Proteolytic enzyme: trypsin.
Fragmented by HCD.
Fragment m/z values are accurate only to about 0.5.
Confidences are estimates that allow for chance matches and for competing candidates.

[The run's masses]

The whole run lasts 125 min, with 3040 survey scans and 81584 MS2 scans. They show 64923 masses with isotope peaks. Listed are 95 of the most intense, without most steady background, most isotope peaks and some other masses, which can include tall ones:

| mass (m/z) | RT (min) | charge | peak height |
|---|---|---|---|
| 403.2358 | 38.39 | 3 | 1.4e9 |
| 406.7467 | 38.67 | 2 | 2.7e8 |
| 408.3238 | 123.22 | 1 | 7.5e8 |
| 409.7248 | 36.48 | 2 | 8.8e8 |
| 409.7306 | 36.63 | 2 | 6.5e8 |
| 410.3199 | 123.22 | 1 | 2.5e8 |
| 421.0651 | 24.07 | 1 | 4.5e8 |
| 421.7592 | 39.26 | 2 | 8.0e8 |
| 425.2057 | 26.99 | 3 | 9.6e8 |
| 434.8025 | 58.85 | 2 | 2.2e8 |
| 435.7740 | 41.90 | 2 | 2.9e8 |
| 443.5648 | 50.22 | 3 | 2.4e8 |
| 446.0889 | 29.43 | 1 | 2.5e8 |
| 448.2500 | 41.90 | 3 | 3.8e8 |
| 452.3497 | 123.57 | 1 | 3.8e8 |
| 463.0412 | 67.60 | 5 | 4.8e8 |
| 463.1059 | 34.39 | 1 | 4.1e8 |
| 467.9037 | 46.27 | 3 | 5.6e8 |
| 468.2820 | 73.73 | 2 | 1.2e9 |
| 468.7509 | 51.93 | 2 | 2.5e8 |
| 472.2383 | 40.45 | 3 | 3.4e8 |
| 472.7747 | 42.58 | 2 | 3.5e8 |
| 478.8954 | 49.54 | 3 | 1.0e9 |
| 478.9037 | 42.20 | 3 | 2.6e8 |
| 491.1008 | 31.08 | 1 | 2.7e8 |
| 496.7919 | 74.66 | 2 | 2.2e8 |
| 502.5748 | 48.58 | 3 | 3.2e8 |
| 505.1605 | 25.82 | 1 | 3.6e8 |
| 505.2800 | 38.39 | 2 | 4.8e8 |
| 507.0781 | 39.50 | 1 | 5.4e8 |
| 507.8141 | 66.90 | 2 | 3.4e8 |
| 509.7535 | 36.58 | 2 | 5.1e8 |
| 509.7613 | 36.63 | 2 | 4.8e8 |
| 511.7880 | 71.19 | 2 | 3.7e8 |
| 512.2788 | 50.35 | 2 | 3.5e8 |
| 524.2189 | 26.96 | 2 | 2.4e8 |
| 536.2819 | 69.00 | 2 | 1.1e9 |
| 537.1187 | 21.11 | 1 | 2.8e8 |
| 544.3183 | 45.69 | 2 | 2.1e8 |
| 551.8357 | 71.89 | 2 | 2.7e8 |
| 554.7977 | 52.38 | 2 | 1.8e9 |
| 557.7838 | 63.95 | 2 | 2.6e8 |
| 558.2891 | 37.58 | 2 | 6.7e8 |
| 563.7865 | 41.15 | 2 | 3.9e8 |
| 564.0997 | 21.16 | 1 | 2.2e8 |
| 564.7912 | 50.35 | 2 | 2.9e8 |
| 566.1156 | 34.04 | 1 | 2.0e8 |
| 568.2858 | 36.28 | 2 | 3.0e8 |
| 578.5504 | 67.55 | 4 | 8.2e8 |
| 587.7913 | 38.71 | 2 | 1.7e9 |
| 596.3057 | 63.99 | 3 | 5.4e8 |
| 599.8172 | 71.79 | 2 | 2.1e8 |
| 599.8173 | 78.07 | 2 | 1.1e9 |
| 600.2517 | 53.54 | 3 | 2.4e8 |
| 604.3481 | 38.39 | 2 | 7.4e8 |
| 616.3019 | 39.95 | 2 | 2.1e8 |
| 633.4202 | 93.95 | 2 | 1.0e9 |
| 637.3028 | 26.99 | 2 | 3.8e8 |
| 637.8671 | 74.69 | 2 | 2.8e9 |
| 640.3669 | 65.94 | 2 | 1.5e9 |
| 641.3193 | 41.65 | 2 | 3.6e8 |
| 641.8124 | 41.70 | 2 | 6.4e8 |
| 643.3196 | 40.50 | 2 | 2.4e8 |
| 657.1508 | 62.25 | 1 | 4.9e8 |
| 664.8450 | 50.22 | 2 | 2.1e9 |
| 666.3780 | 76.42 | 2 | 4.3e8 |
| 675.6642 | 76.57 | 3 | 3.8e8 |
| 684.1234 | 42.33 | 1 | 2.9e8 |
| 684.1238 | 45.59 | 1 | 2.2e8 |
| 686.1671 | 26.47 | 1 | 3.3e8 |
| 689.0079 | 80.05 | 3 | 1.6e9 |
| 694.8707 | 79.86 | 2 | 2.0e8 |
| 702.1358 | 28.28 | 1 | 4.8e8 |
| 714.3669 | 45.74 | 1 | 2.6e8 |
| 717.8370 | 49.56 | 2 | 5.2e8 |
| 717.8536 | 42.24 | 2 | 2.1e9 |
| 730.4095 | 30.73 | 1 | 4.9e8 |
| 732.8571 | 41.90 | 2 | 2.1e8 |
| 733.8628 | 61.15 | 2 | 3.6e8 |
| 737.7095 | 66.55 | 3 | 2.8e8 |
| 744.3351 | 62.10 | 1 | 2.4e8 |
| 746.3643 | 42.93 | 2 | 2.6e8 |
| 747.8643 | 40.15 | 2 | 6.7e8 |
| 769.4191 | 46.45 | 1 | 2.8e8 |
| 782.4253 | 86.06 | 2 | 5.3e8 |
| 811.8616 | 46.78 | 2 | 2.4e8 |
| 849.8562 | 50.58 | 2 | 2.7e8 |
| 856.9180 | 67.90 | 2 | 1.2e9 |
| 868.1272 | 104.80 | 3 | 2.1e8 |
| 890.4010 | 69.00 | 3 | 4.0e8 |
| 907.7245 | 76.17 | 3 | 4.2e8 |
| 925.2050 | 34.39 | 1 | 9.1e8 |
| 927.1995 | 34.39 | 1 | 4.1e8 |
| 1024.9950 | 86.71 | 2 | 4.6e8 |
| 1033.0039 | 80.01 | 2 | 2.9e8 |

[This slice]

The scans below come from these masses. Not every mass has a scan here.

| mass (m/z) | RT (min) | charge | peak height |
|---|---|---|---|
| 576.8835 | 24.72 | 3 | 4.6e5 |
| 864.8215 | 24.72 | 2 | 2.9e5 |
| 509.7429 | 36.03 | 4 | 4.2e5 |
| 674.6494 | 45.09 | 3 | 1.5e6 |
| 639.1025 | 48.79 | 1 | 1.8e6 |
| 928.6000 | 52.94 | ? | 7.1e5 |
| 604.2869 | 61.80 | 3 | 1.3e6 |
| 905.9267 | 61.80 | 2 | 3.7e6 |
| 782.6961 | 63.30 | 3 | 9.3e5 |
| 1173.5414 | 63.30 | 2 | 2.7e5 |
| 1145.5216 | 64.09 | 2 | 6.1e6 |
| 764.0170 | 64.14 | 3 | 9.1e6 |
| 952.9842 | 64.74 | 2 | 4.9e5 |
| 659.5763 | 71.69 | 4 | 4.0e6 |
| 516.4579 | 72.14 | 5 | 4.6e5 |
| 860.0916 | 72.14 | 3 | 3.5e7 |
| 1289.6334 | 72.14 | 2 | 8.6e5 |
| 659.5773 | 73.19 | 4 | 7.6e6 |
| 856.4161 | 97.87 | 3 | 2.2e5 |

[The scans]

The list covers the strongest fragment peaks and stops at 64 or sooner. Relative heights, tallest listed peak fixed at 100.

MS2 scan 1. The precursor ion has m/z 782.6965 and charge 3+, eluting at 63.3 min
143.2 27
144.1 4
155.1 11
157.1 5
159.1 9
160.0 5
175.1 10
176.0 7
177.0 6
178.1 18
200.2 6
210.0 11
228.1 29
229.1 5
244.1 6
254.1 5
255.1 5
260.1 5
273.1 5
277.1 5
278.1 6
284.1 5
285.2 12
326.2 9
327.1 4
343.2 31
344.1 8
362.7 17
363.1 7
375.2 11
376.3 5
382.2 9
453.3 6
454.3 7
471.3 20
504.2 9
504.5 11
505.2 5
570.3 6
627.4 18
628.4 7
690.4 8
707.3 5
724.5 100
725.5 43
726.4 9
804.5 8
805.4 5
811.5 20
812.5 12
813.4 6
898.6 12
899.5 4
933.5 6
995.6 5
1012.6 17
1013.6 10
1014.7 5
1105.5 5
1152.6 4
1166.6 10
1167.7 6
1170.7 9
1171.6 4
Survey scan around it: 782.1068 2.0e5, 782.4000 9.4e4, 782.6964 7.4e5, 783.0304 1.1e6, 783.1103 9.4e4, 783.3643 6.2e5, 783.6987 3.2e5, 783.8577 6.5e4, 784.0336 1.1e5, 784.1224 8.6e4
Sequence: [Carbamidomethyl]-IGFEWNEDGAGTNSSPGVQPAR
Certainty: 0.75
Lower-ranked matches: another sequence or form (0.25)
Peak annotations: y1 = 175.1, y3 = 343.2, y4 = 471.3, y5 = 570.3, y6 = 627.4, y7 = 724.5, y7 2+ = 362.7, y8 = 811.5, y9 = 898.6, y10 = 1012.6, y12 = 1170.7, b2 = 228.1, b3 = 375.2, b4 = 504.2, b5 = 690.4, b6 = 804.5, b7 = 933.5, b9 = 1105.5, y1-H2O = 157.1, y3-NH3 = 326.2, y4-H2O = 453.3, y4-NH3 = 454.3, y10-NH3 = 995.6, y12-H2O = 1152.6, a1 = 143.2, a2 = 200.2, imm W = 159.1, y6 13C = 628.4, y7 13C = 725.5, b6 13C = 805.4, y8 13C = 812.5, y9 13C = 899.5, y10 13C = 1013.6, y12 13C = 1171.6

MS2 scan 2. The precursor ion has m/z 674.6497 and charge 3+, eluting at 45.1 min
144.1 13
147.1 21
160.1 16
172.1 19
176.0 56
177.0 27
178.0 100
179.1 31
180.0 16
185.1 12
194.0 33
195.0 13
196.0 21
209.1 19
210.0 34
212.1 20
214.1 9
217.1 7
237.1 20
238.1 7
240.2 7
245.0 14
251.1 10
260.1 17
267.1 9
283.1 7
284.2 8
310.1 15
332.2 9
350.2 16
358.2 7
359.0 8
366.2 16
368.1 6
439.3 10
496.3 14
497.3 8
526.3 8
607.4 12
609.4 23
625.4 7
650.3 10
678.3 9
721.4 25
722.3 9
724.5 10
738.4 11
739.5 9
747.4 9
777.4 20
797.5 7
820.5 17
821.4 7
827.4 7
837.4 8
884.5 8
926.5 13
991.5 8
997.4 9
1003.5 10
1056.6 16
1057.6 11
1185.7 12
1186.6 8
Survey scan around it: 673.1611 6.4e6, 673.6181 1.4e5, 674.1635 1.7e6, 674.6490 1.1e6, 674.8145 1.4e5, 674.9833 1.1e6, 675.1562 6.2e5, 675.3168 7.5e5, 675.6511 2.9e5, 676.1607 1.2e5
Sequence: [Carbamyl]-QQTEHAVEGDC[Carbamidomethyl]DIHVLK
Certainty: 0.85
Lower-ranked matches: another sequence or form (0.15)
Peak annotations: y1 = 147.1, y2 = 260.1, y4 = 496.3, y5 = 609.4, y6 = 724.5, y7 = 884.5, y9 = 1056.6, y10 = 1185.7, y12 2+ = 678.3, b1 = 172.1, b7 = 837.4, b2-NH3 = 283.1, b6-NH3 = 721.4, b7-NH3 = 820.5, a1 = 144.1, b6-NH3 13C = 722.3, b7-NH3 13C = 821.4, y9 13C = 1057.6, y10 13C = 1186.6

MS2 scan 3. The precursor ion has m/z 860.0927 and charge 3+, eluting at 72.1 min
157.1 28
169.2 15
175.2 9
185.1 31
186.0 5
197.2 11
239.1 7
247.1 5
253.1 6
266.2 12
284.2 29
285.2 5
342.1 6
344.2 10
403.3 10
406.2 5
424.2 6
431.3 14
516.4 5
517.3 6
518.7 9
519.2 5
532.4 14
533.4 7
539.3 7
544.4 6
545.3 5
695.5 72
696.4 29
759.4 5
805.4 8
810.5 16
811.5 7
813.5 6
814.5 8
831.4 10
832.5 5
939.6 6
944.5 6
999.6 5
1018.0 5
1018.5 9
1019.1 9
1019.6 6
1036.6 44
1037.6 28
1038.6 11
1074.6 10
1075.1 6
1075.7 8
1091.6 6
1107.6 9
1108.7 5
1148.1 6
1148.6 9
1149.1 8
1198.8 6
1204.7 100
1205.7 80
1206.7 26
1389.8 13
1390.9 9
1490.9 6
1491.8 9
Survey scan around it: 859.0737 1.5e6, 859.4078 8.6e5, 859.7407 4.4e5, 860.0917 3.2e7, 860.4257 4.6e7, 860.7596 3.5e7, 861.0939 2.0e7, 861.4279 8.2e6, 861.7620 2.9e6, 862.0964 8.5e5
Sequence: SPVFLYEDHTGKPAPEDYPLFR
Certainty: 0.99
Lower-ranked matches: nothing close
Peak annotations: y1 = 175.2, y4 = 532.4, y5 = 695.5, y6 = 810.5, y7 = 939.6, y8 = 1036.6, y9 = 1107.6, y10 = 1204.7, y12 = 1389.8, y13 = 1490.9, y14 2+ = 814.5, y17 2+ = 1018.0, y18 2+ = 1074.6, y19 2+ = 1148.1, y21 3+ = 831.4, b2 = 185.1, b3 = 284.2, b4 = 431.3, b5 = 544.4, b3-H2O = 266.2, a4 = 403.3, a5 = 516.4, a2 or y1-H2O = 157.1, y5 13C = 696.4, y8 13C = 1037.6, y9 13C = 1108.7, y10 13C = 1205.7, y12 13C = 1390.9

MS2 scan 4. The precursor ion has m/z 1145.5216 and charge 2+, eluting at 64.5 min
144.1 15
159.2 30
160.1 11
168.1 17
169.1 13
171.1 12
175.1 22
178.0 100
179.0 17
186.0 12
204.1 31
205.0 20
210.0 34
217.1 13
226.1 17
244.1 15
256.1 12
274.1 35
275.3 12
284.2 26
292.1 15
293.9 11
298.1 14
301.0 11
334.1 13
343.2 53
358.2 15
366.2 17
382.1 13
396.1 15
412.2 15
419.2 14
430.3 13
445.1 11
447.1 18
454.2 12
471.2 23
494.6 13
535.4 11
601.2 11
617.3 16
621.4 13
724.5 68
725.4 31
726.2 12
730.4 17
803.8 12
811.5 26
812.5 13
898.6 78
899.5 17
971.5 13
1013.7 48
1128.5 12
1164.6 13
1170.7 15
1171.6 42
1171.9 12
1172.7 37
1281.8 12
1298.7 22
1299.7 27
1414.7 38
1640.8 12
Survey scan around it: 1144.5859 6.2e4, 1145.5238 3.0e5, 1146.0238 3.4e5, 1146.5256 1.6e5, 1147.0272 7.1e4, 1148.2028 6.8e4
Sequence: IGFEWNEDGAGTN[Deamidated]SSPGVQPAR
Certainty: 0.95
Lower-ranked matches: nothing close
Peak annotations: y1 = 175.1, y3 = 343.2, y4 = 471.2, y7 = 724.5, y8 = 811.5, y9 = 898.6, y10 = 1013.7, y12 = 1171.6, y14 = 1299.7, y15 = 1414.7, b2 = 171.1, y4-NH3 = 454.2, y17-NH3 = 1640.8, b6-NH3 = 730.4, a4 = 419.2, imm W = 159.2, y7 13C = 725.4, y8 13C = 812.5, y9 13C = 899.5

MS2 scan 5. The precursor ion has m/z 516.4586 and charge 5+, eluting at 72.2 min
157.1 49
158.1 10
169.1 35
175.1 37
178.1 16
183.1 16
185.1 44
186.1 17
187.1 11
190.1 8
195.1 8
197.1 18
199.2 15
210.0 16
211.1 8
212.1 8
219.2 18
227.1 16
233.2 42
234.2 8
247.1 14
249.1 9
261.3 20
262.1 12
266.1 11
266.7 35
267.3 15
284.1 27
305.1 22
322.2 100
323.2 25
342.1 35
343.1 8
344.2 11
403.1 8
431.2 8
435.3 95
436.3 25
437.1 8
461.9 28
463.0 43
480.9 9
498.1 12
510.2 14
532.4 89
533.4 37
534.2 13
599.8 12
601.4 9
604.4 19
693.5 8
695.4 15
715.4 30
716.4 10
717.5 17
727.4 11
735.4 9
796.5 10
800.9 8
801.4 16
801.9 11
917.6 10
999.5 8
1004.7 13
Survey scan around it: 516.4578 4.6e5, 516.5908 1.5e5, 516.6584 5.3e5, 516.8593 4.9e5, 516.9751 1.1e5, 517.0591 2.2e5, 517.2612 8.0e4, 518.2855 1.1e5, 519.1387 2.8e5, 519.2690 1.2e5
Same neutral mass as scan 3, at another charge and at about the same time. Recurring here: that scan's b2, b3, b4, y1, y4 and y5.
Sequence: SPVFLYEDHTGKPAPEDYPLFR
Certainty: 0.90
Lower-ranked matches: nothing close
Peak annotations: y1 = 175.1, y2 = 322.2, y3 = 435.3, y4 = 532.4, y4 2+ = 266.7, y5 = 695.4, b2 = 185.1, b3 = 284.1, b4 = 431.2, b19 3+ = 715.4, y2-NH3 = 305.1, b13-H2O 2+ = 727.4, a2 or y1-H2O = 157.1, y3 13C = 436.3, y4 13C = 533.4

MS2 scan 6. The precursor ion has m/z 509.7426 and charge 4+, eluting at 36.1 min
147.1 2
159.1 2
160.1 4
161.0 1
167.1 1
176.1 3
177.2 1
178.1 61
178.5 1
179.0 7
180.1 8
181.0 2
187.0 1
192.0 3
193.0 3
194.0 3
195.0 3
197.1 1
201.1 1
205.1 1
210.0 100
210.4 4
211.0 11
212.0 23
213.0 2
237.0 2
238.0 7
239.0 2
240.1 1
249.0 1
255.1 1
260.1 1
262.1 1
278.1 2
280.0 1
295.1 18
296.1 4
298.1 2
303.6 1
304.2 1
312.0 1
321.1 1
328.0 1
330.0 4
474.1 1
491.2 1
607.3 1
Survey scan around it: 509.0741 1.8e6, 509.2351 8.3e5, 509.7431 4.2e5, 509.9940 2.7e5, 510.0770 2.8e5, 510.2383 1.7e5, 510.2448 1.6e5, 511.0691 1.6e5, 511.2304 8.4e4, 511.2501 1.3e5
Sequence: QQTEHAVEGDC[Carbamidomethyl]DIH[Carbamidomethyl]VLK
Certainty: 0.10
Lower-ranked matches: QQTEH[Carbamidomethyl]AVEGDC[Carbamidomethyl]DIHVLK (0.10); QQTEHAVE[Carbamidomethyl]GDC[Carbamidomethyl]DIHVLK (0.05); another sequence or form (0.75)
Too few site-determining ions to place the modification firmly.
Peak annotations for the leading candidate: a3 = 330.0, y3 2+ or b3 2+ = 180.1

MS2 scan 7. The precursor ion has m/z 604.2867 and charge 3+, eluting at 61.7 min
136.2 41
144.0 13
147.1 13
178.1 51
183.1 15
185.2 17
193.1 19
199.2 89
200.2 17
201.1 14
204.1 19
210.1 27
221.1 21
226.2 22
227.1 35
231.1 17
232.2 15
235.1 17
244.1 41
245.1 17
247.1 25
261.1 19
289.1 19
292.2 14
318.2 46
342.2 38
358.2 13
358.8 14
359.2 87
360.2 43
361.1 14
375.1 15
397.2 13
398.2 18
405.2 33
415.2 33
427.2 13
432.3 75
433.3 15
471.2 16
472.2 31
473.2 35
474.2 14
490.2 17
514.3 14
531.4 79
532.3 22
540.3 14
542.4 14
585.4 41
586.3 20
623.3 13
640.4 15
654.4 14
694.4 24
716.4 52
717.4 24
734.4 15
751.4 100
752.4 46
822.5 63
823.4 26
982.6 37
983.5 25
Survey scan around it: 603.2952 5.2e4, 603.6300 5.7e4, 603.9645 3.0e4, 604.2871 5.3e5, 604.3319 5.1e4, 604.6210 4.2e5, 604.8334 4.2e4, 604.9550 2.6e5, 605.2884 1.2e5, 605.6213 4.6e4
Sequence: LIDQDMLC[Carbamidomethyl]AGYVNGNK
Certainty: 0.99
Lower-ranked matches: nothing close
Peak annotations: y1 = 147.1, y2 = 261.1, y3 = 318.2, y4 = 432.3, y5 = 531.4, y6 = 694.4, y7 = 751.4, y8 = 822.5, y9 = 982.6, b2 = 227.1, b3 = 342.2, b5 = 585.4, b6 = 716.4, y5-NH3 = 514.3, y7-NH3 = 734.4, a2 = 199.2, imm Y = 136.2, y4 13C = 433.3, y5 13C = 532.3, b5 13C = 586.3, b6 13C = 717.4, y7 13C = 752.4, y8 13C = 823.4, y9 13C = 983.5

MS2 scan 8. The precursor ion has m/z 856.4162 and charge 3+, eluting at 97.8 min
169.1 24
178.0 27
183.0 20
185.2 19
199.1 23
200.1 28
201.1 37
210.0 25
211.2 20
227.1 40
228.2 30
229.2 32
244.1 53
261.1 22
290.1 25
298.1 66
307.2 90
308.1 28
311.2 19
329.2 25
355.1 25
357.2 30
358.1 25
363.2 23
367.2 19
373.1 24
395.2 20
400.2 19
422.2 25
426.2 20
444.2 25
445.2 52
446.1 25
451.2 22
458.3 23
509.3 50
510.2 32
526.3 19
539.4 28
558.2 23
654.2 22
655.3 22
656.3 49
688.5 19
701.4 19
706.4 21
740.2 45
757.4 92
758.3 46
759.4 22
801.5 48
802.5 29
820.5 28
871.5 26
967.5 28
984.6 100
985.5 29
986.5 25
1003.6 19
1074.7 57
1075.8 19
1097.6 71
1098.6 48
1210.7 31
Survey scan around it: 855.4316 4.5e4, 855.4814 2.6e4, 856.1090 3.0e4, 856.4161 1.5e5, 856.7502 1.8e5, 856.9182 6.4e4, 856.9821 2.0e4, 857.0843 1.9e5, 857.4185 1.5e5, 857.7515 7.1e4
Sequence: IDQPAEFIEDQAILNLTFSDC[Carbamidomethyl]K
Certainty: 0.99
Lower-ranked matches: nothing close
Peak annotations: y2 = 307.2, y3 = 422.2, y4 = 509.3, y5 = 656.3, y6 = 757.4, y8 = 984.6, y9 = 1097.6, y10 = 1210.7, b2 = 229.2, b3 = 357.2, b6 = 654.2, b7 = 801.5, y8-NH3 = 967.5, a2 = 201.1, y6 13C = 758.3, b7 13C = 802.5, y8 13C = 985.5, y9 13C = 1098.6

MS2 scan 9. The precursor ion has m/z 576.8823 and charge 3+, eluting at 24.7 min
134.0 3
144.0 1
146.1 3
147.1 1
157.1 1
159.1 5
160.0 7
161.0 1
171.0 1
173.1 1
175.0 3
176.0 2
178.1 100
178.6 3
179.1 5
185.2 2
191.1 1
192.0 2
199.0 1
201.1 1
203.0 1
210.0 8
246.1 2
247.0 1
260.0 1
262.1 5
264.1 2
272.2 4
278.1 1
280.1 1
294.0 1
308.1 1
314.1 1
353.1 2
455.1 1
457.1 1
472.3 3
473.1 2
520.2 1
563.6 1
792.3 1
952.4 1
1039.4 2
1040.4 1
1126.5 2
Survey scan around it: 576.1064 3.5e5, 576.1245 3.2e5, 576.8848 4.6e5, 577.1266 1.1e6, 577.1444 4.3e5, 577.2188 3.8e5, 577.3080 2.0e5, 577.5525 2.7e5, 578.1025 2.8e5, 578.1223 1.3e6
Sequence: DSESALSSC[Carbamidomethyl]C[Carbamidomethyl]C[Carbamidomethyl]HC[Carbamidomethyl]R
Certainty: 0.90
Lower-ranked matches: nothing close
Peak annotations: nothing assigned

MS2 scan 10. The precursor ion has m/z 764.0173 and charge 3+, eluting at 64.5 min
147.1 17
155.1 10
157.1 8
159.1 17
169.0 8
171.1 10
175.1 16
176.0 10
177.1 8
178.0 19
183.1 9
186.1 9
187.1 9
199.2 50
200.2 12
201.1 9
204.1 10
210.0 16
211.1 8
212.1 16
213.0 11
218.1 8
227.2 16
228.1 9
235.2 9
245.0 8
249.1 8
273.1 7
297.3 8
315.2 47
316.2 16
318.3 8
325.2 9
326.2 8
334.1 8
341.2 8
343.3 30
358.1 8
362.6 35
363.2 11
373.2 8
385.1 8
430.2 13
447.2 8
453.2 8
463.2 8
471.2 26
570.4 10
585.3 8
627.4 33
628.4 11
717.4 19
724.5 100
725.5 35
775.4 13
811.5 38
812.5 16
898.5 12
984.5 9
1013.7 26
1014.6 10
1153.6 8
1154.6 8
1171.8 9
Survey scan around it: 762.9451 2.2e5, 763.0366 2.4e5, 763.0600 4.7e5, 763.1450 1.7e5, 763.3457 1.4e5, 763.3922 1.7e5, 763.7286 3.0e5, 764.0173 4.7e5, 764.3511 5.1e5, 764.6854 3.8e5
The same neutral mass as scan 4, at another charge and at about the same time. The peaks in common include scan 4's b2, y1, y3, y4, y7, y8, y9 and y10.
Sequence: IGFEWNEDGAGTN[Deamidated]SSPGVQPAR
Certainty: 0.90
Lower-ranked matches: nothing close
Peak annotations: y1 = 175.1, y3 = 343.3, y4 = 471.2, y5 = 570.4, y6 = 627.4, y7 = 724.5, y7 2+ = 362.6, y8 = 811.5, y9 = 898.5, y10 = 1013.7, b2 = 171.1, b3 = 318.3, b4 = 447.2, y1-H2O = 157.1, y4-H2O = 453.2, y12-H2O = 1153.6, y12-NH3 = 1154.6, imm W = 159.1, y6 13C = 628.4, y7 13C = 725.5, y8 13C = 812.5, y10 13C = 1014.6

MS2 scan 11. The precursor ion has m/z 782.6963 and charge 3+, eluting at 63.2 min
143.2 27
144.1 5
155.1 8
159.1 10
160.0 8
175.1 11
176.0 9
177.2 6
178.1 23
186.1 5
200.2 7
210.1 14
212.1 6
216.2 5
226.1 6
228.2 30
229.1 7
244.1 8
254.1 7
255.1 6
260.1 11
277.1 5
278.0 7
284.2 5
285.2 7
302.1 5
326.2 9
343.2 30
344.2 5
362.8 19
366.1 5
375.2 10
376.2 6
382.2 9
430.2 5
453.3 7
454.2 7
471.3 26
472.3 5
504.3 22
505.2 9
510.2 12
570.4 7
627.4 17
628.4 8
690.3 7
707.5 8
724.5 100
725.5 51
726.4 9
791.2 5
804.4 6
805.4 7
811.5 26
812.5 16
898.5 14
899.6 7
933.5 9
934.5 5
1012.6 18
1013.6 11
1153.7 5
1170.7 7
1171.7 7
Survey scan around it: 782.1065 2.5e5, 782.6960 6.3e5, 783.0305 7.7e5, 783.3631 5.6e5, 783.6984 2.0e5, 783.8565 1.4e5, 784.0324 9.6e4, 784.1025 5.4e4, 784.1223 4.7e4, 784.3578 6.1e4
Sequence: unknown

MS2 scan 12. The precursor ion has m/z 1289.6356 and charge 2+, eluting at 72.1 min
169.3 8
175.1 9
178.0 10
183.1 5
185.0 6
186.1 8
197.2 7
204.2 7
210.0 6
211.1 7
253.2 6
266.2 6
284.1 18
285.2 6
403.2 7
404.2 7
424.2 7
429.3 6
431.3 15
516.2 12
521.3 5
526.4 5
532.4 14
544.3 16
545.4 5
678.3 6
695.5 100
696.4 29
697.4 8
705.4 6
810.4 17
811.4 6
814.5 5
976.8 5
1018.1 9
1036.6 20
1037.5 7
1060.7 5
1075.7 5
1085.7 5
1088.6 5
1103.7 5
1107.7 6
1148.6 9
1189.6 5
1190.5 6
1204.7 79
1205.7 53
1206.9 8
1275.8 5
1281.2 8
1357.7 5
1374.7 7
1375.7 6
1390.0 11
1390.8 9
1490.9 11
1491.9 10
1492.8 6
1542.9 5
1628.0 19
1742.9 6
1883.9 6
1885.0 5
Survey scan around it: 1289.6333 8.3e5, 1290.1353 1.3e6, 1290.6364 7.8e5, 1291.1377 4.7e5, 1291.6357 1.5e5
The same neutral mass as scan 5, at another charge and at about the same time. Shared peaks include that scan's b2, b3, b4, y1, y4 and y5.
Sequence: SPVFLYEDHTGKPAPEDYPLFR
Certainty: 0.99
Lower-ranked matches: nothing close
Peak annotations: y1 = 175.1, y4 = 532.4, y5 = 695.5, y6 = 810.4, y8 = 1036.6, y9 = 1107.7, y10 = 1204.7, y13 = 1490.9, y14 = 1628.0, y14 2+ = 814.5, y15 = 1742.9, y17 2+ = 1018.1, b2 = 185.0, b3 = 284.1, b4 = 431.3, b5 = 544.3, b9 = 1088.6, b10 = 1189.6, b12 = 1374.7, b14 = 1542.9, b17 = 1883.9, b3-H2O = 266.2, b5-H2O = 526.4, b12-NH3 = 1357.7, a4 = 403.2, a9 = 1060.7, b5 13C = 545.4, y5 13C = 696.4, y6 13C = 811.4, y8 13C = 1037.5, y10 13C = 1205.7, b12 13C = 1375.7, y13 13C = 1491.9, b17 13C = 1885.0

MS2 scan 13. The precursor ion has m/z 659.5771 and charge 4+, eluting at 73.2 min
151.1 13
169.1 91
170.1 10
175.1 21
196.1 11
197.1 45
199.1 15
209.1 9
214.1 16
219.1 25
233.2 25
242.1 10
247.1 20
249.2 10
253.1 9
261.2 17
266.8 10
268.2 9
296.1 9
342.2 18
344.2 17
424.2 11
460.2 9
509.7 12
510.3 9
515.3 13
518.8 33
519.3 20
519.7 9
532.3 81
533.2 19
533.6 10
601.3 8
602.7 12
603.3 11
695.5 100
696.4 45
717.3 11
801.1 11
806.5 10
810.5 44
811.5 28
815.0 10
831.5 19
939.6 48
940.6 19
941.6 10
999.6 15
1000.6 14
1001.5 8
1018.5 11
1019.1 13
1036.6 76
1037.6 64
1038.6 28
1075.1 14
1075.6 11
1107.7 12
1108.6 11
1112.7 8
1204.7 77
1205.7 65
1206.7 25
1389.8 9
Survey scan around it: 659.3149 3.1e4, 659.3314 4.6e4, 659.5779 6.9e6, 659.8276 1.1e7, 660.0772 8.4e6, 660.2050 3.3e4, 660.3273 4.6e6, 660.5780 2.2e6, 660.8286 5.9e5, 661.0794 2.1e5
Compared with scan 12, this peptide measures about 57.02 Da heavier. Recurring here: that scan's y1, y4, y5, y6, y8, y9 and y10. Shifted by that mass: scan 12's b2 to 242.1, b5 to 601.3.
Sequence: [Carbamidomethyl]-SPVFLYEDHTGKPAPEDYPLFR
Certainty: 0.70
Lower-ranked matches: another sequence or form (0.30)
Peak annotations: y1 = 175.1, y4 = 532.3, y4 2+ = 266.8, y5 = 695.5, y6 = 810.5, y7 = 939.6, y8 = 1036.6, y8 2+ = 518.8, y9 = 1107.7, y10 = 1204.7, y12 = 1389.8, y21 3+ = 831.5, b2 = 242.1, b5 = 601.3, a2 = 214.1, y4 13C = 533.2, y5 13C = 696.4, y6 13C = 811.5, y7 13C = 940.6, y8 13C = 1037.6, y10 13C = 1205.7

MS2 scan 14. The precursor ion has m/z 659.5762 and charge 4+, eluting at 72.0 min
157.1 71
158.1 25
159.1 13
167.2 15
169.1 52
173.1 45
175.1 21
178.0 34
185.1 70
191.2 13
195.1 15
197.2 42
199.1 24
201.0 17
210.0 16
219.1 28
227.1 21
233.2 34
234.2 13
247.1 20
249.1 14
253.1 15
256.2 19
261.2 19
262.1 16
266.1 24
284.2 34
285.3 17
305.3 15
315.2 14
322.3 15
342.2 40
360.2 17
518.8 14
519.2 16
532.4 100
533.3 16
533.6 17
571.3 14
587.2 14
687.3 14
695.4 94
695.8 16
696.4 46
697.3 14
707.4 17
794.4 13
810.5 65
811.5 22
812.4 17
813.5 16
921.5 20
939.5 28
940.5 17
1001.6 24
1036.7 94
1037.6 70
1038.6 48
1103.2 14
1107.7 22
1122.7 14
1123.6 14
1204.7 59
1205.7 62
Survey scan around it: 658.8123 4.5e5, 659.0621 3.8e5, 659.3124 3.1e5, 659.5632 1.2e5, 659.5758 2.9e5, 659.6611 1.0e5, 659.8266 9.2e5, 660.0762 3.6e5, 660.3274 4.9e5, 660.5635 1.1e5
Sequence: SPVFLYEDH[Carbamidomethyl]TGKPAPEDYPLFR
Certainty: 0.45
Lower-ranked matches: SPVFLYE[Carbamidomethyl]DHTGKPAPEDYPLFR (0.15); SPVFLYED[Carbamidomethyl]HTGKPAPEDYPLFR (0.10); SPVFLYEDHTGK[Carbamidomethyl]PAPEDYPLFR (0.05); another sequence or form (0.25)
Too few site-determining ions to place the modification firmly.
Peak annotations for the leading candidate: y1 = 175.1, y2 = 322.3, y4 = 532.4, y5 = 695.4, y6 = 810.5, y7 = 939.5, y8 = 1036.7, y8 2+ = 518.8, y9 = 1107.7, y10 = 1204.7, y18 2+ = 1103.2, b2 = 185.1, b3 = 284.2, y2-NH3 = 305.3, y7-H2O = 921.5, b2-H2O = 167.2, a3 = 256.2, a2 or y1-H2O = 157.1, b6 or b12-H2O 2+ = 707.4, y4 13C = 533.3, y6 13C = 811.5, y7 13C = 940.5, y8 13C = 1037.6

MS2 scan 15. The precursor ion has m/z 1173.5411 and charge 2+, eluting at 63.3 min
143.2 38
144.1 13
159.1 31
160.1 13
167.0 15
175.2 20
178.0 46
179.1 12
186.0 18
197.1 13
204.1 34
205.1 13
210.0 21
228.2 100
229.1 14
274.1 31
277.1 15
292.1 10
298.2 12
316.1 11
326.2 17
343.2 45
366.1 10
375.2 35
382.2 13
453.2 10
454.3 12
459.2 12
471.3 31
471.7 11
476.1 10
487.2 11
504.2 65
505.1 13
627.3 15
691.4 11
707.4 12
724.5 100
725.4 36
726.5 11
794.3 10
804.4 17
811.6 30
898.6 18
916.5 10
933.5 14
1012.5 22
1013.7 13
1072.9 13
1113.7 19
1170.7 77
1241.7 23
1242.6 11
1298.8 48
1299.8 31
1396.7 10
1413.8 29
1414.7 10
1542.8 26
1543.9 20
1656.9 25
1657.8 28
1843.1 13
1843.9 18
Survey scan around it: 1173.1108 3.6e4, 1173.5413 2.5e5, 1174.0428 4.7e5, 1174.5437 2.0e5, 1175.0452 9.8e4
Compared with scan 10, the neutral mass is about 56.04 Da heavier. Recurring here: that scan's y1, y3, y4, y6, y7, y8 and y9.
Sequence: [Carbamidomethyl]-IGFEWNEDGAGTNSSPGVQPAR
Certainty: 0.65
Lower-ranked matches: another sequence or form (0.35)
Peak annotations: y1 = 175.2, y3 = 343.2, y4 = 471.3, y6 = 627.3, y7 = 724.5, y8 = 811.6, y9 = 898.6, y10 = 1012.5, y11 = 1113.7, y12 = 1170.7, y13 = 1241.7, y14 = 1298.8, y15 = 1413.8, y16 = 1542.8, y17 = 1656.9, y18 = 1843.1, b2 = 228.2, b3 = 375.2, b4 = 504.2, b6 = 804.4, b7 = 933.5, y3-NH3 = 326.2, y4-H2O = 453.2, y4-NH3 = 454.3, y8-NH3 = 794.3, y15-NH3 = 1396.7, b2-H2O = 210.0, b7-NH3 = 916.5, a1 = 143.2, y15 2+ or y7-NH3 = 707.4, imm W = 159.1, b4 13C = 505.1, y7 13C = 725.4, y10 13C = 1013.7, y13 13C = 1242.6, y14 13C = 1299.8, y15 13C = 1414.7, y16 13C = 1543.9, y17 13C = 1657.8, y18 13C = 1843.9

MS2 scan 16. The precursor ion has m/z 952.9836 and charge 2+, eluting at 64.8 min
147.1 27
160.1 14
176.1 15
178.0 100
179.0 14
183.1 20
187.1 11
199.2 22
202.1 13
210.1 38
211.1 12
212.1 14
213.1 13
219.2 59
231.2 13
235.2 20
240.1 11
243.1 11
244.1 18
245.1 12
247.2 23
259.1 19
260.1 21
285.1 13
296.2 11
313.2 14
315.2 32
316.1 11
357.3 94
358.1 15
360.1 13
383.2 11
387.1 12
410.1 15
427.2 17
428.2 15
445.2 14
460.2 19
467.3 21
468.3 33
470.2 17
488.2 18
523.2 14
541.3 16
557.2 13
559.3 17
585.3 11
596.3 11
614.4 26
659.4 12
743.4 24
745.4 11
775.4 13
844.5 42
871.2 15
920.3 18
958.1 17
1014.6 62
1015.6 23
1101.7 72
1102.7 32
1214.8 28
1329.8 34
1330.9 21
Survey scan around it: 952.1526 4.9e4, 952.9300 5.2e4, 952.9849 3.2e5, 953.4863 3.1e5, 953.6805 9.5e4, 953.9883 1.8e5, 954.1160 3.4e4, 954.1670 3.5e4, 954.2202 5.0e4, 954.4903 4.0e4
Sequence: VFSNGADLSGITEEQPLK
Certainty: 0.99
Lower-ranked matches: nothing close
Peak annotations: y1 = 147.1, y2 = 260.1, y3 = 357.3, y5 = 614.4, y6 = 743.4, y7 = 844.5, y9 = 1014.6, y10 = 1101.7, y11 = 1214.8, y12 = 1329.8, b2 = 247.2, y4-H2O = 467.3, y4-NH3 = 468.3, y5-H2O = 596.3, b5-NH3 = 488.2, b6-NH3 = 559.3, a2 = 219.2, y3 13C = 358.1, y9 13C = 1015.6, y10 13C = 1102.7, y12 13C = 1330.9

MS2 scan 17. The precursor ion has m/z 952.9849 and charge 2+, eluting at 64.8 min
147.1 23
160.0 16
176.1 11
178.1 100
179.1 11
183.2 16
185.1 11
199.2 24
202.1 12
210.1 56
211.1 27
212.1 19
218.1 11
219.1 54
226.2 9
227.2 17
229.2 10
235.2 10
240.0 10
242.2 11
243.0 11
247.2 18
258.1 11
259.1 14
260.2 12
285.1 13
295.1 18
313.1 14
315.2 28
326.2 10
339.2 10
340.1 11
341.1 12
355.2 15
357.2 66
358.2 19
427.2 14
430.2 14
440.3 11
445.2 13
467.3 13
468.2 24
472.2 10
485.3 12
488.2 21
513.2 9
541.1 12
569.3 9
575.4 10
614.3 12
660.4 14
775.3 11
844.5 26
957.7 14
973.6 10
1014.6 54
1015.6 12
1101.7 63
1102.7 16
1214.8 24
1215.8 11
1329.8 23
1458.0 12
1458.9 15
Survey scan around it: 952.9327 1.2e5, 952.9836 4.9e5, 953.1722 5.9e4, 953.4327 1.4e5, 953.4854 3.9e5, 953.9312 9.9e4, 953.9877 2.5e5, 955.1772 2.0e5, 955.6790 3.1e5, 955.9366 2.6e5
The same precursor as scan 16 and at about the same time. The peaks in common include scan 16's y1, y3, y5, y7, y9, y10, y11 and y12.
Sequence: VFSNGADLSGITEEQPLK
Certainty: 0.99
Lower-ranked matches: nothing close
Peak annotations: y1 = 147.1, y3 = 357.2, y4 = 485.3, y5 = 614.3, y7 = 844.5, y8 = 957.7, y9 = 1014.6, y10 = 1101.7, y11 = 1214.8, y12 = 1329.8, y14 = 1458.0, b2 = 247.2, y2-H2O = 242.2, y4-H2O = 467.3, b2-H2O = 229.2, b4-H2O = 430.2, b5-NH3 = 488.2, a2 = 219.1, y3 13C = 358.2, y9 13C = 1015.6, y10 13C = 1102.7, y11 13C = 1215.8

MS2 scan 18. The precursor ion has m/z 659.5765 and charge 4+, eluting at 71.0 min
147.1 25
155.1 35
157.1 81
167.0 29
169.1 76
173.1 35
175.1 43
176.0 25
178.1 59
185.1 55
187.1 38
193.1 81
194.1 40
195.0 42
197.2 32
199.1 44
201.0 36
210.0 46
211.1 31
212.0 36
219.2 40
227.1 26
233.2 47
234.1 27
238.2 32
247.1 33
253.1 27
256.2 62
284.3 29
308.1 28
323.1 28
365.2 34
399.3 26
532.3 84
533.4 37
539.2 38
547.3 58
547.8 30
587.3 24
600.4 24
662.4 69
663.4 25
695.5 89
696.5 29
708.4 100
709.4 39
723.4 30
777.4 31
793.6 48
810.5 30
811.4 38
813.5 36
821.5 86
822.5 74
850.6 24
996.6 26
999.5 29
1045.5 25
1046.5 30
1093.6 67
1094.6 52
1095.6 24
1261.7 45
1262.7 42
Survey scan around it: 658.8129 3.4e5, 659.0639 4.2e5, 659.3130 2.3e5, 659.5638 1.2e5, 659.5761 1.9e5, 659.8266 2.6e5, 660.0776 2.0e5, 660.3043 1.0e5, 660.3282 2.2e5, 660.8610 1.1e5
Against scan 12, this peptide measures about 57.02 Da heavier. Shared peaks include that scan's b2, b3, y1, y4, y5 and y6. Shifted by that mass, divided by the ion's charge: that scan's y8 to 1093.6, y10 to 1261.7, y17 2+ to 1046.5.
Sequence: SPVFLYEDHTGKPAPE[Carbamidomethyl]DYPLFR
Certainty: 0.80
Lower-ranked matches: SPVFLYEDHTGKPAPED[Carbamidomethyl]YPLFR (0.10)
Too few site-determining ions to place the modification firmly.
Peak annotations for the leading candidate: y1 = 175.1, y4 = 532.3, y5 = 695.5, y6 = 810.5, y7 = 996.6, y8 = 1093.6, y10 = 1261.7, y17 2+ = 1046.5, y21 3+ = 850.6, b2 = 185.1, b3 = 284.3, b2-H2O = 167.0, a3 = 256.2, a2 or y1-H2O = 157.1, y8 2+ or b15 3+ = 547.3, y4 13C = 533.4, y5 13C = 696.5, y8 13C = 1094.6, y10 13C = 1262.7

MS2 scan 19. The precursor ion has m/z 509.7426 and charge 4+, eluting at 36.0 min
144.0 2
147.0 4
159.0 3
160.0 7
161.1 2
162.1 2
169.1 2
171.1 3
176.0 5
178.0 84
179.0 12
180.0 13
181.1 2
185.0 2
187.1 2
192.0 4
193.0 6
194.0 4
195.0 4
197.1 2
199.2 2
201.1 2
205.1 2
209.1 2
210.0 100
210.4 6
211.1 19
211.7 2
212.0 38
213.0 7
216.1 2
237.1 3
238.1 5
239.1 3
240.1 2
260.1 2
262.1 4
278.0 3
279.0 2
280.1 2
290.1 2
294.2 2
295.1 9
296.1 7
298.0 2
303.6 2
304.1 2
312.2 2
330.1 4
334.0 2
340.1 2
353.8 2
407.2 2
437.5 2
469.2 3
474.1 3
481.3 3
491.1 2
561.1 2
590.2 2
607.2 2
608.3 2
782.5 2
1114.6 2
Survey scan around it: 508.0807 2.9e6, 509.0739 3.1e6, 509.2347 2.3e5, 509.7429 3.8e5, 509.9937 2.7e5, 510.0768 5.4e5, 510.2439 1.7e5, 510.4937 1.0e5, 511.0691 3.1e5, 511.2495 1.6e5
Sequence: none found

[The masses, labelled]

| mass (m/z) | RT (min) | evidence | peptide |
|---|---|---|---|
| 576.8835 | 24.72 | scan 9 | DSESALSSC[Carbamidomethyl]C[Carbamidomethyl]C[Carbamidomethyl]HC[Carbamidomethyl]R |
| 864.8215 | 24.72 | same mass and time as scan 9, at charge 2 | DSESALSSC[Carbamidomethyl]C[Carbamidomethyl]C[Carbamidomethyl]HC[Carbamidomethyl]R |
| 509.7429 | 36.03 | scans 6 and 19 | QQTEHAVEGDC[Carbamidomethyl]DIH[Carbamidomethyl]VLK (only a guess) |
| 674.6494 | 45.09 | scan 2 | [Carbamyl]-QQTEHAVEGDC[Carbamidomethyl]DIHVLK |
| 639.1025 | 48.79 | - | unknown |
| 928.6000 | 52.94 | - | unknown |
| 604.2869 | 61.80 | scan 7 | LIDQDMLC[Carbamidomethyl]AGYVNGNK |
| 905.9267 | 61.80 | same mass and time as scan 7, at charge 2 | LIDQDMLC[Carbamidomethyl]AGYVNGNK |
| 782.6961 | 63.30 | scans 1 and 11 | [Carbamidomethyl]-IGFEWNEDGAGTNSSPGVQPAR (uncertain) |
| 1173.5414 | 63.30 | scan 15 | [Carbamidomethyl]-IGFEWNEDGAGTNSSPGVQPAR (uncertain) |
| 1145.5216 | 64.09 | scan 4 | IGFEWNEDGAGTN[Deamidated]SSPGVQPAR |
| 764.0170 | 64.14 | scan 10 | IGFEWNEDGAGTN[Deamidated]SSPGVQPAR |
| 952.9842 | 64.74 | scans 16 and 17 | VFSNGADLSGITEEQPLK |
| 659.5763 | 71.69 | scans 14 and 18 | SPVFLYEDHTGKPAPE[Carbamidomethyl]DYPLFR (site uncertain) |
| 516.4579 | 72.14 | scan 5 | SPVFLYEDHTGKPAPEDYPLFR |
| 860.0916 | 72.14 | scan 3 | SPVFLYEDHTGKPAPEDYPLFR |
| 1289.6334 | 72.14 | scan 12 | SPVFLYEDHTGKPAPEDYPLFR |
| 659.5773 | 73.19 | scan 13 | [Carbamidomethyl]-SPVFLYEDHTGKPAPEDYPLFR (uncertain) |
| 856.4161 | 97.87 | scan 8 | IDQPAEFIEDQAILNLTFSDC[Carbamidomethyl]K |